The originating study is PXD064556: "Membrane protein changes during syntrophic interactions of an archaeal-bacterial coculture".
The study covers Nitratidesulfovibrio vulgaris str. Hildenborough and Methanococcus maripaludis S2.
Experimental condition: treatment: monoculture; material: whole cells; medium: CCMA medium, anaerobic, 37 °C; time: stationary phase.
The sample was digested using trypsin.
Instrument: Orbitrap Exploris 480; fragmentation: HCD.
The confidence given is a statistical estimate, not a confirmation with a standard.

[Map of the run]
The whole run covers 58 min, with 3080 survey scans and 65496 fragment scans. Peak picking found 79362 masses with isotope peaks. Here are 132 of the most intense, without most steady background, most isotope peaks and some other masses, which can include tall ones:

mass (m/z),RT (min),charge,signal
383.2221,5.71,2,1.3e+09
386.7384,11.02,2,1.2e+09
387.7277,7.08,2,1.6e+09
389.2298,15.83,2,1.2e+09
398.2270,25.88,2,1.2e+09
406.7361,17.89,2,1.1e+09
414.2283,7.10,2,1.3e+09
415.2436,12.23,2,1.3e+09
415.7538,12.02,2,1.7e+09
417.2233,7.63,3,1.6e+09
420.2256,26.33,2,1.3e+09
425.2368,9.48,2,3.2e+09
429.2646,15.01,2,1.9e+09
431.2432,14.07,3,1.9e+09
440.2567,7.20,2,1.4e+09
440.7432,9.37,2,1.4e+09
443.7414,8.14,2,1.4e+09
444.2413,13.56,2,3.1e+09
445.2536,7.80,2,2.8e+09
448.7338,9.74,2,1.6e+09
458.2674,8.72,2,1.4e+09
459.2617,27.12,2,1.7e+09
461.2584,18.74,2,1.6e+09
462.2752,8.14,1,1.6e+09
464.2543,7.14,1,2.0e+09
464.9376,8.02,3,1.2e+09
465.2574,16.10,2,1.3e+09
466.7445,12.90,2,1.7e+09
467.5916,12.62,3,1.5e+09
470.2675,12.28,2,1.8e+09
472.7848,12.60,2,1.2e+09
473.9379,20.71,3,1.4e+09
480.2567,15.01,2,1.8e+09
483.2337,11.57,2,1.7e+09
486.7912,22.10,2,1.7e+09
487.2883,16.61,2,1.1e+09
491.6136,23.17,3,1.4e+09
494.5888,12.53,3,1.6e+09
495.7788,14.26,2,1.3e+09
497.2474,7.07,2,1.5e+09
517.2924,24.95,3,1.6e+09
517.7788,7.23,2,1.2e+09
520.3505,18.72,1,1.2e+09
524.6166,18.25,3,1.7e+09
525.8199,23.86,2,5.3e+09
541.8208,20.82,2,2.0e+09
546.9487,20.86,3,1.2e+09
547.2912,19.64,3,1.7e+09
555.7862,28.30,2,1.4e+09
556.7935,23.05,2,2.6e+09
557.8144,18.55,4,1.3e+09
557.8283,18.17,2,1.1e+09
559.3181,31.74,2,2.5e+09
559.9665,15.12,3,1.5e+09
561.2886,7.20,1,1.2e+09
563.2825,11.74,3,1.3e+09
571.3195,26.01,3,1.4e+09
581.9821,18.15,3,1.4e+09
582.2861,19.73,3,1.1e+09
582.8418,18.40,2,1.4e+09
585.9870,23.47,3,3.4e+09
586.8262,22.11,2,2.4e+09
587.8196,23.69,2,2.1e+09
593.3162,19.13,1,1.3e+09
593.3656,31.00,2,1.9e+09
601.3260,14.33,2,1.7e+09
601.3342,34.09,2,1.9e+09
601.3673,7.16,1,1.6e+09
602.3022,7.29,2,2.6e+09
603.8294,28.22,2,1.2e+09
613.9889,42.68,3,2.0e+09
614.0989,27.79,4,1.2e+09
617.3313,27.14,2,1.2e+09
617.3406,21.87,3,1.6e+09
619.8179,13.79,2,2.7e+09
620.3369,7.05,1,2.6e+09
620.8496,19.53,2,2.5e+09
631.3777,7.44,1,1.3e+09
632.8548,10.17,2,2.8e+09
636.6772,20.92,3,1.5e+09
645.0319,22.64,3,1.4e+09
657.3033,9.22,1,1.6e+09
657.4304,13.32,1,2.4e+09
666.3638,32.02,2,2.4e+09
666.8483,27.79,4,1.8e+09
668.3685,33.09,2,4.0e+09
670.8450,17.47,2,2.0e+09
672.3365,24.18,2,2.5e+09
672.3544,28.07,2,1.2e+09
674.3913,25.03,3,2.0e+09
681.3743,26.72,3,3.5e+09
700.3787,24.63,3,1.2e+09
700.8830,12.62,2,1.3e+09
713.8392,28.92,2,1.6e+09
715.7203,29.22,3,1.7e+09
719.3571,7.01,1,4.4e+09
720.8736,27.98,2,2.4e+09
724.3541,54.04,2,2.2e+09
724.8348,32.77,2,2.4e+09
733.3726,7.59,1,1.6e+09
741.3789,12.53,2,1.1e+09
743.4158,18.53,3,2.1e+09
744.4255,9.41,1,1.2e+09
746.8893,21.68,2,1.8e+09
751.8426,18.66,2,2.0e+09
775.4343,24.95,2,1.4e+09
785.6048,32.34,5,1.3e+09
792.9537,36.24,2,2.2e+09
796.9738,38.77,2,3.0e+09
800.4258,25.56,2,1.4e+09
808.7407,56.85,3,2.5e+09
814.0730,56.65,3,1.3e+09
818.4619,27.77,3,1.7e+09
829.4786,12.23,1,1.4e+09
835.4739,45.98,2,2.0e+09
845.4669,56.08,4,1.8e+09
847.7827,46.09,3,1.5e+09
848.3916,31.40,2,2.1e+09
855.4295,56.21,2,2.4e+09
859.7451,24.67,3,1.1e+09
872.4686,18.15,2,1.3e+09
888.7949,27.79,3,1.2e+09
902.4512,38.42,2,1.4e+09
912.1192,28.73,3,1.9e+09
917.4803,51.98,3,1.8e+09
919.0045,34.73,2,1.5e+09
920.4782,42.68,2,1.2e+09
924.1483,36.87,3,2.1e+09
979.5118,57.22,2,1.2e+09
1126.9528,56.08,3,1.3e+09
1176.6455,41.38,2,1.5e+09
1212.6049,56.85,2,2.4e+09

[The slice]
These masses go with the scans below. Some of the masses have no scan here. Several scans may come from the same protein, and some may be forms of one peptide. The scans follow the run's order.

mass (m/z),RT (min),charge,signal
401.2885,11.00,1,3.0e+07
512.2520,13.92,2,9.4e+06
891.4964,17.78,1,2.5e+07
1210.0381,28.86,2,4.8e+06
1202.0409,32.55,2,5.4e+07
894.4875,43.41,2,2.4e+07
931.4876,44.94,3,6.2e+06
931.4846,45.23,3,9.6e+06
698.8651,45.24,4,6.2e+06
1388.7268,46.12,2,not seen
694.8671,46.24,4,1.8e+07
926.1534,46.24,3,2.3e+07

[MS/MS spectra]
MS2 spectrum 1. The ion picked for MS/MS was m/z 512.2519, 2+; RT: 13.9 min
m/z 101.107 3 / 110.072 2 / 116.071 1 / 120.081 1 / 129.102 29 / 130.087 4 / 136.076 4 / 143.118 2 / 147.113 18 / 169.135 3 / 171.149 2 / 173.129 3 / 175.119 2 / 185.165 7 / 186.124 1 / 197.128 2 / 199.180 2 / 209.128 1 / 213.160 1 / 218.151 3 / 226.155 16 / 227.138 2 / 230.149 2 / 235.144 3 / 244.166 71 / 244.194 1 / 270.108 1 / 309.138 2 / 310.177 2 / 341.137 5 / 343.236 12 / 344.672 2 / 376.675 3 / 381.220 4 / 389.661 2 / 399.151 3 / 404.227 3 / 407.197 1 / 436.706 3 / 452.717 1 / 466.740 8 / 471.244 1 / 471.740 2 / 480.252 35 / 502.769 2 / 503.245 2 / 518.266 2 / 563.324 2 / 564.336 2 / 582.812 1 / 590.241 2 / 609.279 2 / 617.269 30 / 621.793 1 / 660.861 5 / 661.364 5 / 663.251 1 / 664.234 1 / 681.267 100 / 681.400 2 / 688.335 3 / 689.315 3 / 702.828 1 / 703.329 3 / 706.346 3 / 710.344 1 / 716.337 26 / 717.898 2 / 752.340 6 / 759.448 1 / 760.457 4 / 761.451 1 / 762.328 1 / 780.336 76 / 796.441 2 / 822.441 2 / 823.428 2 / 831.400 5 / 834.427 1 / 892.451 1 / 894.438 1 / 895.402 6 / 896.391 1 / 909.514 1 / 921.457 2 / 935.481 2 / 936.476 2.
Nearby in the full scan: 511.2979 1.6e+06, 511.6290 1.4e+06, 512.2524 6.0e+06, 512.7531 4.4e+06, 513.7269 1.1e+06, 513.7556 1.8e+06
Best candidate: M(ox)DRFDVPK
Probability: 98%
Protein: DNA-directed RNA polymerase subunit Rpo1N (rpoA1, Q6LXI8)
Annotated peaks: 101.11 imm. K | 120.08 imm. F | 129.10 y1-H2O | 130.09 y1-NH3 | 147.11 y1 | 169.14 VP-CO internal | 197.13 VP internal | 226.16 y2-H2O | 227.14 y2-NH3 | 244.17 y2 | 341.14 b5++ | 343.24 y3 | 381.22 y6++ | 480.25 prec-CH4SO++ | 503.25 prec-H2O++ | 617.27 b5-CH4SO | 663.25 b5-H2O | 664.23 b5-NH3 | 681.27 b5 | 716.34 b6-CH4SO | 752.34 a6 | 762.33 b6-H2O | 780.34 b6

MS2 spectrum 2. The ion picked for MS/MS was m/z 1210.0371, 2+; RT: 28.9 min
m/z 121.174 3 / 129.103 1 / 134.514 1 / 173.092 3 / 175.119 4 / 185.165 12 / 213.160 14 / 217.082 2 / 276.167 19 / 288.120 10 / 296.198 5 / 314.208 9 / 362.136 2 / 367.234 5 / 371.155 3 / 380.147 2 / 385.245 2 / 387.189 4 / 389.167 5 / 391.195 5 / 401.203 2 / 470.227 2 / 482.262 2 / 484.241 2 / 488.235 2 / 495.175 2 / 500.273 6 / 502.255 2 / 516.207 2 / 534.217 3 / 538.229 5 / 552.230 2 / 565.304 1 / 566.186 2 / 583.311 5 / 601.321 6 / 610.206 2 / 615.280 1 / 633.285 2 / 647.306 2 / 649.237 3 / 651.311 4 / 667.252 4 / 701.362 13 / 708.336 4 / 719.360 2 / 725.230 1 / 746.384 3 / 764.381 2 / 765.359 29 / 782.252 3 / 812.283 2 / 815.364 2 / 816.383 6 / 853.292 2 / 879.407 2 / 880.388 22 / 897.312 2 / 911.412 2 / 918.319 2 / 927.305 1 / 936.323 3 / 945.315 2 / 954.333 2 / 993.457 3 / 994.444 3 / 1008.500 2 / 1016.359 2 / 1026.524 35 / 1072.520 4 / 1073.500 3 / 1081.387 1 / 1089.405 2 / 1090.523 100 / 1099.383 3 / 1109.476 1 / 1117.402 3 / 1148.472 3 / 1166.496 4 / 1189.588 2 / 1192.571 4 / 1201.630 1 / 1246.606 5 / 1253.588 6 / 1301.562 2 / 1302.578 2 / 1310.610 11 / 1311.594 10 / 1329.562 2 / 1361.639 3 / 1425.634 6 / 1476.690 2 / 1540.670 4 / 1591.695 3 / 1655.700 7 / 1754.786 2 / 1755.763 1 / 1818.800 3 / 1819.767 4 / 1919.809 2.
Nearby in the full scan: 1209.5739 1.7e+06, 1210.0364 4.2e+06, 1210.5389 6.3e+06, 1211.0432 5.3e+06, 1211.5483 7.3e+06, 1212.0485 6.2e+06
Best candidate: IVTADTYDDDGYPIDGGLM(ox)DTR
Probability: 99%
Protein: DNA-directed RNA polymerase subunit Rpo1N (rpoA1, Q6LXI8)
Annotated peaks: 173.09 TA internal | 175.12 y1 | 185.17 a2 | 213.16 b2 | 217.08 DT internal | 276.17 y2 | 288.12 TAD internal | 296.20 b3-H2O | 314.21 b3 | 362.14 DTY-H2O internal | 367.23 b4-H2O | 380.15 DTY internal | 385.25 b4 | 387.19 VTAD internal | 389.17 TADT internal | 391.20 y3 | 482.26 b5-H2O | 495.18 DTYD internal | 500.27 b5 | 538.23 y4 | 583.31 b6-H2O | 601.32 b6 | 651.31 y5 | 701.36 y7-CH4SO | 708.34 y6 | 764.38 b7 | 765.36 y7 | 816.38 y8-CH4SO | 879.41 b8 | 880.39 y8 | 994.44 b9 | 1026.52 y10-CH4SO | 1072.52 y10-H2O | 1073.50 y10-NH3 | 1090.52 y10 | 1109.48 b10 | 1148.47 b11-H2O | 1166.50 b11 | 1189.59 y11-CH4SO | 1246.61 y12-CH4SO | 1253.59 y11 | 1301.56 a12 | 1310.61 y12 | 1329.56 b12 | 1361.64 y13-CH4SO | 1425.63 y13 | 1540.67 y14 | 1591.70 y15-CH4SO | 1655.70 y15 | 1919.81 y17

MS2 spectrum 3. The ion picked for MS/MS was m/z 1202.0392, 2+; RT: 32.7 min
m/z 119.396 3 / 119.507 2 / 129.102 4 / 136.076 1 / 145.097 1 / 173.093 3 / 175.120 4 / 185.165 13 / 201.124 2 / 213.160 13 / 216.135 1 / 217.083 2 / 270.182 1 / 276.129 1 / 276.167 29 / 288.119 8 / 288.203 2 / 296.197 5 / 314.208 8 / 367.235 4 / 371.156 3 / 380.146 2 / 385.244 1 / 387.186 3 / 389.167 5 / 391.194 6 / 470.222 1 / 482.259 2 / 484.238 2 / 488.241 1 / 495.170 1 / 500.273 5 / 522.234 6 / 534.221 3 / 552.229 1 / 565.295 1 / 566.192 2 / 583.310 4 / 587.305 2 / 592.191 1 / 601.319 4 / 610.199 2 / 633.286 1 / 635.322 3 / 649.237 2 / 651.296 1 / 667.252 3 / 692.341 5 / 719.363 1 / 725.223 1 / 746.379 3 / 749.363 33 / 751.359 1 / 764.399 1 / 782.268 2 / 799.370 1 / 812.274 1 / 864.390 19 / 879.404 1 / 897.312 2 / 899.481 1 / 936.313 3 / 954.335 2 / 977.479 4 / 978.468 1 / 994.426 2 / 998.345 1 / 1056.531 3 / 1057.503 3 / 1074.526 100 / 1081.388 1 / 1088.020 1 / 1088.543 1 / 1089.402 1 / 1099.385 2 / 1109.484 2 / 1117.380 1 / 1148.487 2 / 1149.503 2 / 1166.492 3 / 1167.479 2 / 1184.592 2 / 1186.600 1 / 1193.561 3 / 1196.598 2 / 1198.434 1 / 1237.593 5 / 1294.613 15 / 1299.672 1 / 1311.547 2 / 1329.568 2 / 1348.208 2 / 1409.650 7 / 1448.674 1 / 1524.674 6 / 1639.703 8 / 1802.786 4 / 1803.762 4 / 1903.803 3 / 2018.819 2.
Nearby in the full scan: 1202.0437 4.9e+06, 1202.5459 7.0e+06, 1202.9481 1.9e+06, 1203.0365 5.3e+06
Compared with scan 2, the neutral mass is about 16.00 Da lighter. Recurring here: scan 2's b8, b9, b10, b11, b12, y1, y2 and y3. Moved by the same mass: that scan's y4 to 522.23, y5 to 635.32, y6 to 692.34, y7 to 749.36, y8 to 864.39.
Best candidate: IVTADTYDDDGYPIDGGLMDTR
Probability: 99%
Protein: DNA-directed RNA polymerase subunit Rpo1N (rpoA1, Q6LXI8)
Annotated peaks: 136.08 imm. Y | 145.10 TA-CO internal | 173.09 TA internal | 175.12 y1 | 185.17 a2 | 201.12 VT internal | 213.16 b2 | 217.08 DT internal | 276.17 y2 | 288.12 TAD internal | 296.20 b3-H2O | 314.21 b3 | 367.24 b4-H2O | 380.15 DTY internal | 385.24 b4 | 387.19 VTAD internal | 389.17 TADT internal | 391.19 y3 | 482.26 b5-H2O | 495.17 DTYD internal | 500.27 b5 | 522.23 y4 | 583.31 b6-H2O | 601.32 b6 | 635.32 y5 | 692.34 y6 | 746.38 b7-H2O | 749.36 y7 | 864.39 y8 | 879.40 b8 | 977.48 y9 | 994.43 b9 | 1056.53 y10-H2O | 1057.50 y10-NH3 | 1074.53 y10 | 1109.48 b10 | 1148.49 b11-H2O | 1166.49 b11 | 1237.59 y11 | 1294.61 y12 | 1311.55 b12-H2O | 1329.57 b12 | 1409.65 y13 | 1524.67 y14 | 1639.70 y15 | 1802.79 y16 | 1903.80 y17 | 2018.82 y18

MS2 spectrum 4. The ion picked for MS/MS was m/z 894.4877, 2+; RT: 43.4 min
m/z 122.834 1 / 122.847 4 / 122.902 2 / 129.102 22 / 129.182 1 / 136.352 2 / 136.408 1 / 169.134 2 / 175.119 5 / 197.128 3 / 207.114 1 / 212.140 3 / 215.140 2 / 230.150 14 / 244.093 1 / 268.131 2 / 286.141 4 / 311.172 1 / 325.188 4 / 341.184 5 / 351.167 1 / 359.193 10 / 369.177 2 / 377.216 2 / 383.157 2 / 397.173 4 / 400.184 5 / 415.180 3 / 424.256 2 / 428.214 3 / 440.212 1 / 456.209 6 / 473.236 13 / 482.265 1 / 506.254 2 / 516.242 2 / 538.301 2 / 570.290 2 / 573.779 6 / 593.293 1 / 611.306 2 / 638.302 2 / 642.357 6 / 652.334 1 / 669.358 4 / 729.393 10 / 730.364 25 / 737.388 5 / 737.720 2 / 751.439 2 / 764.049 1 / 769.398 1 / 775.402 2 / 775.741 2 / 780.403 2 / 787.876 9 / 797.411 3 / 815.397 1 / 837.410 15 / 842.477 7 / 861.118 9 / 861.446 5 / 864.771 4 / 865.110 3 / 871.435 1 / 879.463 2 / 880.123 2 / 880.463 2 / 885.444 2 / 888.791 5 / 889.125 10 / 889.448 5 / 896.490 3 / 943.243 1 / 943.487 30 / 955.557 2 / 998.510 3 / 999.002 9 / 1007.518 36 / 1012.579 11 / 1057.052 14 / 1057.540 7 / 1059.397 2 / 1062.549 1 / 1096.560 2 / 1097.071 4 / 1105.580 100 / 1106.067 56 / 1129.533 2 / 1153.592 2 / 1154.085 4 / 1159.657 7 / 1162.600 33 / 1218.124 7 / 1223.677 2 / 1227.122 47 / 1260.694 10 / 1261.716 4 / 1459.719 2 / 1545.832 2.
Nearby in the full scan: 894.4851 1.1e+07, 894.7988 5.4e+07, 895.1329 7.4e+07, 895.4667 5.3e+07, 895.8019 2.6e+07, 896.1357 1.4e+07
Best candidate: EIGDITFGLLSPEQIR
Probability: 90%
Protein: DNA-directed RNA polymerase subunit Rpo1N (rpoA1, Q6LXI8)
Annotated peaks: 175.12 y1 | 215.14 a2 | 397.17 b4-H2O | 415.18 b4 | 611.31 b6-H2O | 642.36 y5 | 729.39 y6 | 815.40 b8-H2O | 842.48 y7 | 955.56 y8 | 1012.58 y9 | 1159.66 y10 | 1260.69 y11 | 1545.83 y14
Looks chimeric with: TKENPVQVLVDALENSGPREETTR, charge 3, m/z 894.80; its peaks: 230.15 b2 | 359.19 b3 | 377.22 y3 | 473.24 b4 | 506.25 y4 | 570.29 b5 | 669.36 b6 | 797.41 b7 | 896.49 b8 | 1459.72 y13

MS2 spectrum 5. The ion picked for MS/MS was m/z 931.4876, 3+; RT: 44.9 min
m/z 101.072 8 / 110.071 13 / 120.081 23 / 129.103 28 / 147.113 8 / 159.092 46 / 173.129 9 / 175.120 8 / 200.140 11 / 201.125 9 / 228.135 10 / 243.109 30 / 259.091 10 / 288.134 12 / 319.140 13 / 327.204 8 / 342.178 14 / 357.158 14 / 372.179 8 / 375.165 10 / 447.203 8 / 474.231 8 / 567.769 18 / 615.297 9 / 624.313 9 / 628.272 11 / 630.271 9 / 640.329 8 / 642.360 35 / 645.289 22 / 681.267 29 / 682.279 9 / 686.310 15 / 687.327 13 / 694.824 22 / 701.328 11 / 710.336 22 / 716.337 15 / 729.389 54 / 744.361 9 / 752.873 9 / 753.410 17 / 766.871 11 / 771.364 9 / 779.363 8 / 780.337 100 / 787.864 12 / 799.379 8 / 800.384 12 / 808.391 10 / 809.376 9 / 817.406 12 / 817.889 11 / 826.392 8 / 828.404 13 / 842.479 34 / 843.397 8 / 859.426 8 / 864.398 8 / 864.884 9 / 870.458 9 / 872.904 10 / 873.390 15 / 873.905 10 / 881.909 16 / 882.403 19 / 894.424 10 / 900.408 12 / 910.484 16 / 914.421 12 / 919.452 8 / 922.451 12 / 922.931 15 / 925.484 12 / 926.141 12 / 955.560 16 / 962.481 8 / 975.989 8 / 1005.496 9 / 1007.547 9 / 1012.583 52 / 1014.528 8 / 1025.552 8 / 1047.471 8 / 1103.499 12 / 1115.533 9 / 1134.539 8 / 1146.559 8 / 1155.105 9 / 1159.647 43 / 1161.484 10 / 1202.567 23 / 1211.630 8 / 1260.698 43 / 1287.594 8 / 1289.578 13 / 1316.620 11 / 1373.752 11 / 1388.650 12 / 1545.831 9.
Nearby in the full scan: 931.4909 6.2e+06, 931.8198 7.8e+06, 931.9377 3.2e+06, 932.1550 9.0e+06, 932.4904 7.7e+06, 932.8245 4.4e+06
Relative to scan 4, this peptide measures about 1004.48 Da heavier. Recurring here: scan 4's y5, y6, y7, y8, y9, y10, y11 and y14.
Best candidate: M(ox)DRFDVPKEIGDITFGLLSPEQIR
Probability: 99%
Protein: DNA-directed RNA polymerase subunit Rpo1N (rpoA1, Q6LXI8)
Annotated peaks: 101.07 imm. Q | 120.08 imm. F | 173.13 LS-CO internal | 175.12 y1 | 201.13 LS internal | 567.77 b9++ | 615.30 b10-H2O++ | 624.31 b10++ | 640.33 PKEIGD internal | 642.36 y5 | 681.27 b5 | 701.33 b12-H2O++ | 710.34 b12++ | 716.34 b6-CH4SO | 729.39 y6 | 766.87 b13++ | 780.34 b6 | 808.39 b14-H2O++ | 817.41 b14++ | 842.48 y7 | 919.45 b16++ | 925.48 prec-H2O+++ | 955.56 y8 | 975.99 b17++ | 1005.50 b8 | 1012.58 y9 | 1134.54 b9 | 1159.65 y10 | 1260.70 y11 | 1287.59 b11-NH3 | 1545.83 y14

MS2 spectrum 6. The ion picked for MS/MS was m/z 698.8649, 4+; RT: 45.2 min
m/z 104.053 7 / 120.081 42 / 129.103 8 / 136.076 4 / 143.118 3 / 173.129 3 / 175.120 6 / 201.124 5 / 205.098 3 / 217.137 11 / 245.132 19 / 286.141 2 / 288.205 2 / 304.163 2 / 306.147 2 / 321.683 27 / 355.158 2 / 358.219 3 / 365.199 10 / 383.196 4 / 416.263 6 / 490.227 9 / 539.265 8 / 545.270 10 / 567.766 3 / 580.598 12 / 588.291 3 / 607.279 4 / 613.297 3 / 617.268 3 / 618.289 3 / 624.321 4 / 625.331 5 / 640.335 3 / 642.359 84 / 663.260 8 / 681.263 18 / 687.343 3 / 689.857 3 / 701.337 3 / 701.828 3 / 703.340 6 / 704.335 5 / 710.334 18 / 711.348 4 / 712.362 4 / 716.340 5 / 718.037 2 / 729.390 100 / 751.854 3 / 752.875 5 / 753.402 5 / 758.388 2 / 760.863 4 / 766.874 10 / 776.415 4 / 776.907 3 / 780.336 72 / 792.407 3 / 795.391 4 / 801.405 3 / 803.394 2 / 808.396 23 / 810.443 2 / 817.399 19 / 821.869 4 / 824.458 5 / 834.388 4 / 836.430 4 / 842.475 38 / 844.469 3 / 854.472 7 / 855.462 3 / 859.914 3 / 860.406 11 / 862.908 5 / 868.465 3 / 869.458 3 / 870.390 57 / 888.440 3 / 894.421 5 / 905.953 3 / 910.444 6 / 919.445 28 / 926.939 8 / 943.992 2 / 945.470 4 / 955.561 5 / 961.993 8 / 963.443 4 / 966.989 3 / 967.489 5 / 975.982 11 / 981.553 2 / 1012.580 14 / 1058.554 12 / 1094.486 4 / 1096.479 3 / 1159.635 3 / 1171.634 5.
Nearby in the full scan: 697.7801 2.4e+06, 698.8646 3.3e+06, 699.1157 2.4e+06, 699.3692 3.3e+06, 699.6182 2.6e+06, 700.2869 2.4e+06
The same neutral mass as scan 5, in a different charge state and at about the same time. The peaks in common include scan 5's b16++, b17++, y1, y5, y6, y7, y8 and y9.
Best candidate: M(ox)DRFDVPKEIGDITFGLLSPEQIR
Probability: 99%
Protein: DNA-directed RNA polymerase subunit Rpo1N (rpoA1, Q6LXI8)
Annotated peaks: 104.05 imm. M | 120.08 imm. F | 173.13 LS-CO internal | 175.12 y1 | 201.12 LS internal | 205.10 FG internal | 286.14 IGD internal | 288.21 y2 | 306.15 TFG internal | 321.68 y5++ | 365.20 y6++ | 416.26 y3 | 545.27 b14+++ | 567.77 b9++ | 613.30 b16+++ | 617.27 b5-CH4SO | 625.33 y5-NH3 | 640.34 PKEIGD internal | 642.36 y5 | 663.26 b5-H2O | 681.26 b5 | 710.33 b12++ | 712.36 y6-NH3 | 716.34 b6-CH4SO | 729.39 y6 | 766.87 b13++ | 780.34 b6 | 808.40 b14-H2O++ | 817.40 b14++ | 824.46 y7-H2O | 842.48 y7 | 910.44 b16-H2O++ | 919.45 b16++ | 955.56 y8 | 966.99 b17-H2O++ | 967.49 b17-H2O++ isotope | 975.98 b17++ | 1012.58 y9

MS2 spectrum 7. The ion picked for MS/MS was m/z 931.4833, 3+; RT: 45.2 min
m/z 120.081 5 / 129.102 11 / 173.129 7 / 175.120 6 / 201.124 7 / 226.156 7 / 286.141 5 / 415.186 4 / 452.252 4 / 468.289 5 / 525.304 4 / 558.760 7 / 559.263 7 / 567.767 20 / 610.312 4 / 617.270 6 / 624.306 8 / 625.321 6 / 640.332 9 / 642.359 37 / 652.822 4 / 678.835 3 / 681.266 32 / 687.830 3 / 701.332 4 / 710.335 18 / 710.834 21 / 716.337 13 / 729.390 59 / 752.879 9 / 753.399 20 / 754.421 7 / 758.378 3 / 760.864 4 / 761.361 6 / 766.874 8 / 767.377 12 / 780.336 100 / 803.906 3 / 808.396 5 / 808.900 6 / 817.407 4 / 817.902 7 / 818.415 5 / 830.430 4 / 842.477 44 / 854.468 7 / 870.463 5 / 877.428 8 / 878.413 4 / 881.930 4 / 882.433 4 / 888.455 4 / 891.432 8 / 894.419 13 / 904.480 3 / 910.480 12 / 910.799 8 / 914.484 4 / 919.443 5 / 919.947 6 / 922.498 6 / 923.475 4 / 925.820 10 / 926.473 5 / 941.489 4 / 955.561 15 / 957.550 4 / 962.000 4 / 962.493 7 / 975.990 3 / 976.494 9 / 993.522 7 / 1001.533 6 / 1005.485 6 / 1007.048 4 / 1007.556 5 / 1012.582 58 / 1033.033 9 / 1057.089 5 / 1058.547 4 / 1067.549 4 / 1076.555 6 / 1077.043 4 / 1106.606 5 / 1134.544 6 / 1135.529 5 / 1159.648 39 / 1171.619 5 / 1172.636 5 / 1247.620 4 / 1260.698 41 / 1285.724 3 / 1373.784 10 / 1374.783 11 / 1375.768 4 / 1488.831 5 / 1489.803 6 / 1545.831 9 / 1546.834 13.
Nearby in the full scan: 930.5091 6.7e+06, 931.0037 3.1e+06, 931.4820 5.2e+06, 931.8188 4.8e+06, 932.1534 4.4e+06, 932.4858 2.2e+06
Same neutral mass as scan 6, in a different charge state and at about the same time. The peaks in common include scan 6's b16++, b17++, y1, y5, y6, y7, y8 and y9.
Best candidate: M(ox)DRFDVPKEIGDITFGLLSPEQIR
Probability: 99%
Protein: DNA-directed RNA polymerase subunit Rpo1N (rpoA1, Q6LXI8)
Annotated peaks: 120.08 imm. F | 173.13 LS-CO internal | 175.12 y1 | 201.12 LS internal | 226.16 PK internal | 286.14 IGD internal | 415.19 EIGD internal | 525.30 PKEIG internal | 558.76 b9-H2O++ | 559.26 b9-H2O++ isotope | 567.77 b9++ | 617.27 b5-CH4SO | 624.31 b10++ | 640.33 PKEIGD internal | 642.36 y5 | 652.82 b11++ | 681.27 b5 | 701.33 b12-H2O++ | 710.34 b12++ | 710.83 b12++ isotope | 716.34 b6-CH4SO | 729.39 y6 | 766.87 b13++ | 767.38 b13++ isotope | 780.34 b6 | 808.40 b14-H2O++ | 808.90 b14-H2O++ isotope | 817.41 b14++ | 817.90 b14++ isotope | 842.48 y7 | 881.93 b15-H2O++ | 882.43 b15-NH3++ | 919.44 b16++ | 919.95 b16++ isotope | 925.82 prec-NH3+++ | 941.49 b8-CH4SO | 955.56 y8 | 975.99 b17++ | 1005.49 b8 | 1007.05 y18++ | 1007.56 y18++ isotope | 1012.58 y9 | 1159.65 y10 | 1247.62 b10 | 1260.70 y11 | 1373.78 y12 | 1374.78 y12 isotope | 1545.83 y14 | 1546.83 y14 isotope

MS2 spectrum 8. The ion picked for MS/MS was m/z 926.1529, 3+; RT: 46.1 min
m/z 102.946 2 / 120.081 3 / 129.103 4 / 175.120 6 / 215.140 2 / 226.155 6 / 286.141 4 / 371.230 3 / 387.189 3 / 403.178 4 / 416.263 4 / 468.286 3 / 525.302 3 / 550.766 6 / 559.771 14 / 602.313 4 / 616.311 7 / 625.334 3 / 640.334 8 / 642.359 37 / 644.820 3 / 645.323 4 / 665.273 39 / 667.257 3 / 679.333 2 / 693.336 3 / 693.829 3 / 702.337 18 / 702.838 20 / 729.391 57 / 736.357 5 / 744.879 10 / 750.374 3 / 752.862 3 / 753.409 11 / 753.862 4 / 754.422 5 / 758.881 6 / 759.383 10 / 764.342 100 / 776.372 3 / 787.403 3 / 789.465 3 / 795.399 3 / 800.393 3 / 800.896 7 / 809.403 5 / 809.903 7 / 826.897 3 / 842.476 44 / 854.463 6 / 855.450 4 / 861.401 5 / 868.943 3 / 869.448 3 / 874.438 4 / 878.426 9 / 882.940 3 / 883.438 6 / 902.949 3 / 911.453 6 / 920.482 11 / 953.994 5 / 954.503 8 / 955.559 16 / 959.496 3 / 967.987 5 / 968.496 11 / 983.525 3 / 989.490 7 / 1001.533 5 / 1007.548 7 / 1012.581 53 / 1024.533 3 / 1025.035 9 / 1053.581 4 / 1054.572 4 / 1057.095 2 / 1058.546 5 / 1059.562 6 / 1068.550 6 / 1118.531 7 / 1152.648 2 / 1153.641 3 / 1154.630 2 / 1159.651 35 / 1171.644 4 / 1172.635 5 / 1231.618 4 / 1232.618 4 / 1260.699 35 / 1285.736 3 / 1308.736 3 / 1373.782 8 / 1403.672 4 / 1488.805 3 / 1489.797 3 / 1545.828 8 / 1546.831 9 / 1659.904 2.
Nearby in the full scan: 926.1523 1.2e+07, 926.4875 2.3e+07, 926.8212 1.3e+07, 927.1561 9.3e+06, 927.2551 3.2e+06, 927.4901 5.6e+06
Compared with scan 7, this peptide measures about 15.99 Da lighter. Shared peaks include scan 7's y6, y7, y8, y9, y10, y11, y12 and y14. Shifted by that mass, divided by the ion's charge: that scan's b5 to 665.27, b6 to 764.34, b8 to 989.49, b9++ to 559.77, b10 to 1231.62.
Best candidate: MDRFDVPKEIGDITFGLLSPEQIR
Probability: 99%
Protein: DNA-directed RNA polymerase subunit Rpo1N (rpoA1, Q6LXI8)
Annotated peaks: 120.08 imm. F | 175.12 y1 | 215.14 IT internal | 226.16 PK internal | 286.14 IGD internal | 371.23 KEI internal | 387.19 GDIT internal | 403.18 b3 | 416.26 y3 | 468.29 PKEI internal | 525.30 PKEIG internal | 550.77 b9-H2O++ | 559.77 b9++ | 616.31 b10++ | 625.33 y5-NH3 | 640.33 PKEIGD internal | 642.36 y5 | 644.82 b11++ | 645.32 b11++ isotope | 665.27 b5 | 693.34 b12-H2O++ | 693.83 b12-NH3++ | 702.34 b12++ | 702.84 b12++ isotope | 729.39 y6 | 758.88 b13++ | 759.38 b13++ isotope | 764.34 b6 | 800.39 b14-H2O++ | 800.90 b14-NH3++ | 809.40 b14++ | 809.90 b14++ isotope | 842.48 y7 | 861.40 b7 | 882.94 b15++ | 883.44 b15++ isotope | 911.45 b16++ | 920.48 prec-NH3+++ | 955.56 y8 | 967.99 b17++ | 989.49 b8 | 1012.58 y9 | 1024.53 b18++ | 1118.53 b9 | 1159.65 y10 | 1231.62 b10 | 1232.62 b10 isotope | 1260.70 y11 | 1373.78 y12 | 1403.67 b12 | 1488.81 y13 | 1489.80 y13 isotope | 1545.83 y14 | 1546.83 y14 isotope

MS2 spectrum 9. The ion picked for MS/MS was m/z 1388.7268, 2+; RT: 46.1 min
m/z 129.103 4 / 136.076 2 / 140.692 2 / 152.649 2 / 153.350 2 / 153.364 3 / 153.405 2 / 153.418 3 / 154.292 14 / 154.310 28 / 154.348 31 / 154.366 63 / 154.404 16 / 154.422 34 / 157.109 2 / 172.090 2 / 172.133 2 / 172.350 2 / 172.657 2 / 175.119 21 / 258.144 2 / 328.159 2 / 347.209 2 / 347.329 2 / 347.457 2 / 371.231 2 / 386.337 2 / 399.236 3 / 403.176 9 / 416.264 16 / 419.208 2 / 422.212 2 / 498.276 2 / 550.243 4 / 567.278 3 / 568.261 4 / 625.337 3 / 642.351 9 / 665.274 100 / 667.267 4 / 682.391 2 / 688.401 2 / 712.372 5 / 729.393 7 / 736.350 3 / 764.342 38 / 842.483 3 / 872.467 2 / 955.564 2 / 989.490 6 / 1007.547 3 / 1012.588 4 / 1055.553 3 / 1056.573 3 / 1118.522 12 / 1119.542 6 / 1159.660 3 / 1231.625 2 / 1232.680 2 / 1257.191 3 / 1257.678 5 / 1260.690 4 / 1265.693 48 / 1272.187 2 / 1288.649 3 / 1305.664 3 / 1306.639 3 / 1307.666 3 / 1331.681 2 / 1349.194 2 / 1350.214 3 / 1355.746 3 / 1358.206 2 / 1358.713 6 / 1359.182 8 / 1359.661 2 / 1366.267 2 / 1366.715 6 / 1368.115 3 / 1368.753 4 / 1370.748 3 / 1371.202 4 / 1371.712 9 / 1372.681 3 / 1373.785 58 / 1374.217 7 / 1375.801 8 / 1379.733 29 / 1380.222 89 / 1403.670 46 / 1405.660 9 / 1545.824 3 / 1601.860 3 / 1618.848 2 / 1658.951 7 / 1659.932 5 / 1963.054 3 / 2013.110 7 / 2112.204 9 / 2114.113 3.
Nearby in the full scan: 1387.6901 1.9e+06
The same neutral mass as scan 8, at another charge and at about the same time. Shared peaks include that scan's y6, y7, y8, y9, y10, y11, y12 and y14.
Best candidate: MDRFDVPKEIGDITFGLLSPEQIR
Probability: 99%
Protein: DNA-directed RNA polymerase subunit Rpo1N (rpoA1, Q6LXI8)
Annotated peaks: 157.11 y1-H2O | 175.12 y1 | 258.14 KE internal | 371.23 KEI internal | 399.24 y3-NH3 | 403.18 b3 | 416.26 y3 | 419.21 DRF internal | 550.24 b4 | 625.34 y5-NH3 | 642.35 y5 | 665.27 b5 | 712.37 y6-NH3 | 729.39 y6 | 736.35 a6 | 764.34 b6 | 842.48 y7 | 955.56 y8 | 989.49 b8 | 1012.59 y9 | 1056.57 y19++ | 1118.52 b9 | 1159.66 y10 | 1231.63 b10 | 1257.19 y22-NH3++ | 1260.69 y11 | 1265.69 y22++ | 1288.65 b11 | 1355.75 y12-H2O | 1373.79 y12 | 1379.73 prec-H2O++ | 1380.22 prec-NH3++ | 1403.67 b12 | 1545.82 y14 | 2013.11 y18 | 2112.20 y19

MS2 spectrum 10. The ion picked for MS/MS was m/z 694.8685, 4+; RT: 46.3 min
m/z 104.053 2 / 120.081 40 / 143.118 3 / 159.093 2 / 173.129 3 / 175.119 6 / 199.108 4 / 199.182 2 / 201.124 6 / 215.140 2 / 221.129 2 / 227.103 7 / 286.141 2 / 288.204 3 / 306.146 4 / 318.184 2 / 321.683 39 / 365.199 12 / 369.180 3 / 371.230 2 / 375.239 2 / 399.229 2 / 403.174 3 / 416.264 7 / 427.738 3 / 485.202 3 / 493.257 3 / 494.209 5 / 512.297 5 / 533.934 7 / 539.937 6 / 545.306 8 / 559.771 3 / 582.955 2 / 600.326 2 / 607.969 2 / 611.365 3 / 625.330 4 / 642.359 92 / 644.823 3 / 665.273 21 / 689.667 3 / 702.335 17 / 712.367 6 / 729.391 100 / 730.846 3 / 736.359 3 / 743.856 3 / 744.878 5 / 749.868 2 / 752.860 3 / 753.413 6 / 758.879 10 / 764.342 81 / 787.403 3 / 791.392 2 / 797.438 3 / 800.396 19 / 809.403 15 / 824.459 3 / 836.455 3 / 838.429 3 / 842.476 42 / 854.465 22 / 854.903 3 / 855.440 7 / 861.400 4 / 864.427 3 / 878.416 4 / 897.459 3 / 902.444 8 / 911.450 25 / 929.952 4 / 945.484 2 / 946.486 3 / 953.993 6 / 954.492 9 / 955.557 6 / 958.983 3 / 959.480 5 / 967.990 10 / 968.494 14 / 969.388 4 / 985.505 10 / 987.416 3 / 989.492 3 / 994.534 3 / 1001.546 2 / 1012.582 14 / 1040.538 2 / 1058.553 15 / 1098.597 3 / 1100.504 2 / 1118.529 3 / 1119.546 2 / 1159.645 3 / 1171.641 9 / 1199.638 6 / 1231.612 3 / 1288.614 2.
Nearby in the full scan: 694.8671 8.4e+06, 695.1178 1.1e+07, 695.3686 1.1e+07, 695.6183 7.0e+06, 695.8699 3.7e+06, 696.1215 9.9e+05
The same neutral mass as scan 9, in a different charge state and at about the same time. Recurring here: scan 9's y1, y3, y5, y6, y7, y8, y9 and y10.
Best candidate: MDRFDVPKEIGDITFGLLSPEQIR
Probability: 99%
Protein: DNA-directed RNA polymerase subunit Rpo1N (rpoA1, Q6LXI8)
Annotated peaks: 104.05 imm. M | 120.08 imm. F | 173.13 LS-CO internal | 175.12 y1 | 199.11 PE-CO internal | 201.12 LS internal | 215.14 IT internal | 227.10 PE internal | 286.14 IGD internal | 288.20 y2 | 306.15 TFG internal | 318.18 FGL internal | 321.68 y5++ | 365.20 y6++ | 371.23 KEI internal | 403.17 b3 | 416.26 y3 | 539.94 b14+++ | 545.31 y4 | 559.77 b9++ | 607.97 b16+++ | 625.33 y5-NH3 | 642.36 y5 | 644.82 b11++ | 665.27 b5 | 702.34 b12++ | 712.37 b19+++ | 729.39 y6 | 749.87 b13-H2O++ | 758.88 b13++ | 764.34 b6 | 800.40 b14-H2O++ | 809.40 b14++ | 824.46 y7-H2O | 842.48 y7 | 861.40 b7 | 902.44 b16-H2O++ | 911.45 b16++ | 955.56 y8 | 958.98 b17-H2O++ | 959.48 b17-NH3++ | 967.99 b17++ | 968.49 b17++ isotope | 989.49 b8 | 1012.58 y9 | 1118.53 b9 | 1159.65 y10 | 1231.61 b10

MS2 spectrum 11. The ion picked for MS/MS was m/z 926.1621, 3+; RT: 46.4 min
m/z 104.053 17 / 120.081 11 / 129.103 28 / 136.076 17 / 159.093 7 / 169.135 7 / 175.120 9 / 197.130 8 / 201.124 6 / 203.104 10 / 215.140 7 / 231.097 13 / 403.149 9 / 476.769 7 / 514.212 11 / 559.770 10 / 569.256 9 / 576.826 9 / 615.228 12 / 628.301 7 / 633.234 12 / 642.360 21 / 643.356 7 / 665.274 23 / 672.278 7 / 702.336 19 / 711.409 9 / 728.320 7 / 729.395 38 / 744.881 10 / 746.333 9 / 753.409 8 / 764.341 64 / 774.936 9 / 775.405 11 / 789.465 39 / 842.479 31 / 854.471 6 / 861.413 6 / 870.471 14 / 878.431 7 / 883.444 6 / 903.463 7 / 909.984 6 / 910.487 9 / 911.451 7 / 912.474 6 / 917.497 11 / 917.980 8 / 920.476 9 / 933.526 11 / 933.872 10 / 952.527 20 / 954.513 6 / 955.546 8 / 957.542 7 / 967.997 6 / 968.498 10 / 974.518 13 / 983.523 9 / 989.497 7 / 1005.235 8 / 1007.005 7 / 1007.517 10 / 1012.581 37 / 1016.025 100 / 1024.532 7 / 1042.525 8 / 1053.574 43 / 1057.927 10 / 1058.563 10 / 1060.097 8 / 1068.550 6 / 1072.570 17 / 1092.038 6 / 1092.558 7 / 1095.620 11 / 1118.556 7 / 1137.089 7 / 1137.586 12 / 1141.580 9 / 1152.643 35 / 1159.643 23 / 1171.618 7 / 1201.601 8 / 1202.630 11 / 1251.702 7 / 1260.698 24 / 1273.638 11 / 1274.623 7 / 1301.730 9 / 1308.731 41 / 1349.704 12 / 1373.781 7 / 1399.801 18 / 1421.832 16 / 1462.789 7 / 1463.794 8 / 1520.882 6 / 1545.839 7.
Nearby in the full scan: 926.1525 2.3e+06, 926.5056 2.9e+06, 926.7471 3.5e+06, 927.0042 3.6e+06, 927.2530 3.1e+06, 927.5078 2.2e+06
Same neutral mass as scan 10, in a different charge state and at about the same time. Recurring here: scan 10's b16++, b17++, y1, y5, y6, y7, y9 and y10.
Best candidate: MDRFDVPKEIGDITFGLLSPEQIR
Probability: 90%
Protein: DNA-directed RNA polymerase subunit Rpo1N (rpoA1, Q6LXI8)
Annotated peaks: 104.05 imm. M | 120.08 imm. F | 175.12 y1 | 559.77 b9++ | 642.36 y5 | 665.27 b5 | 702.34 b12++ | 729.40 y6 | 746.33 b6-H2O | 764.34 b6 | 842.48 y7 | 911.45 b16++ | 920.48 prec-NH3+++ | 968.00 b17++ | 968.50 b17++ isotope | 989.50 b8 | 1012.58 y9 | 1016.03 b18-NH3++ | 1024.53 b18++ | 1159.64 y10 | 1260.70 y11 | 1373.78 y12 | 1545.84 y14
Looks chimeric with: TEGSEEIPDENILFEVAKFAASHSR, charge 3, m/z 926.13; its peaks: 231.10 b2 | 633.23 b6 | 974.52 y9 | 1202.63 y11 | 1349.70 y12 | 1462.79 y13

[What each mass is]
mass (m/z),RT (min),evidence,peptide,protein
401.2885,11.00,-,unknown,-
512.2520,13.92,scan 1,M(ox)DRFDVPK,rpoA1
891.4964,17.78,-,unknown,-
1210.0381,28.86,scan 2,IVTADTYDDDGYPIDGGLM(ox)DTR,rpoA1
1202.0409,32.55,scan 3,IVTADTYDDDGYPIDGGLMDTR,rpoA1
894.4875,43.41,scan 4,EIGDITFGLLSPEQIR,rpoA1
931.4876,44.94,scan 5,M(ox)DRFDVPKEIGDITFGLLSPEQIR,rpoA1
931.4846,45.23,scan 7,M(ox)DRFDVPKEIGDITFGLLSPEQIR,rpoA1
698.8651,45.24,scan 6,M(ox)DRFDVPKEIGDITFGLLSPEQIR,rpoA1
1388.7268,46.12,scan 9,MDRFDVPKEIGDITFGLLSPEQIR,rpoA1
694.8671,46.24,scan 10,MDRFDVPKEIGDITFGLLSPEQIR,rpoA1
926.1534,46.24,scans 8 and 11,MDRFDVPKEIGDITFGLLSPEQIR,rpoA1

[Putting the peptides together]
- Scans 1, 2, 3, 4, 5, 6, 7, 8, 9, 10 and 11: 4 peptides of DNA-directed RNA polymerase subunit Rpo1N (rpoA1, Q6LXI8). These scans cover residues 1-24 and 31-52 of its 889 residues.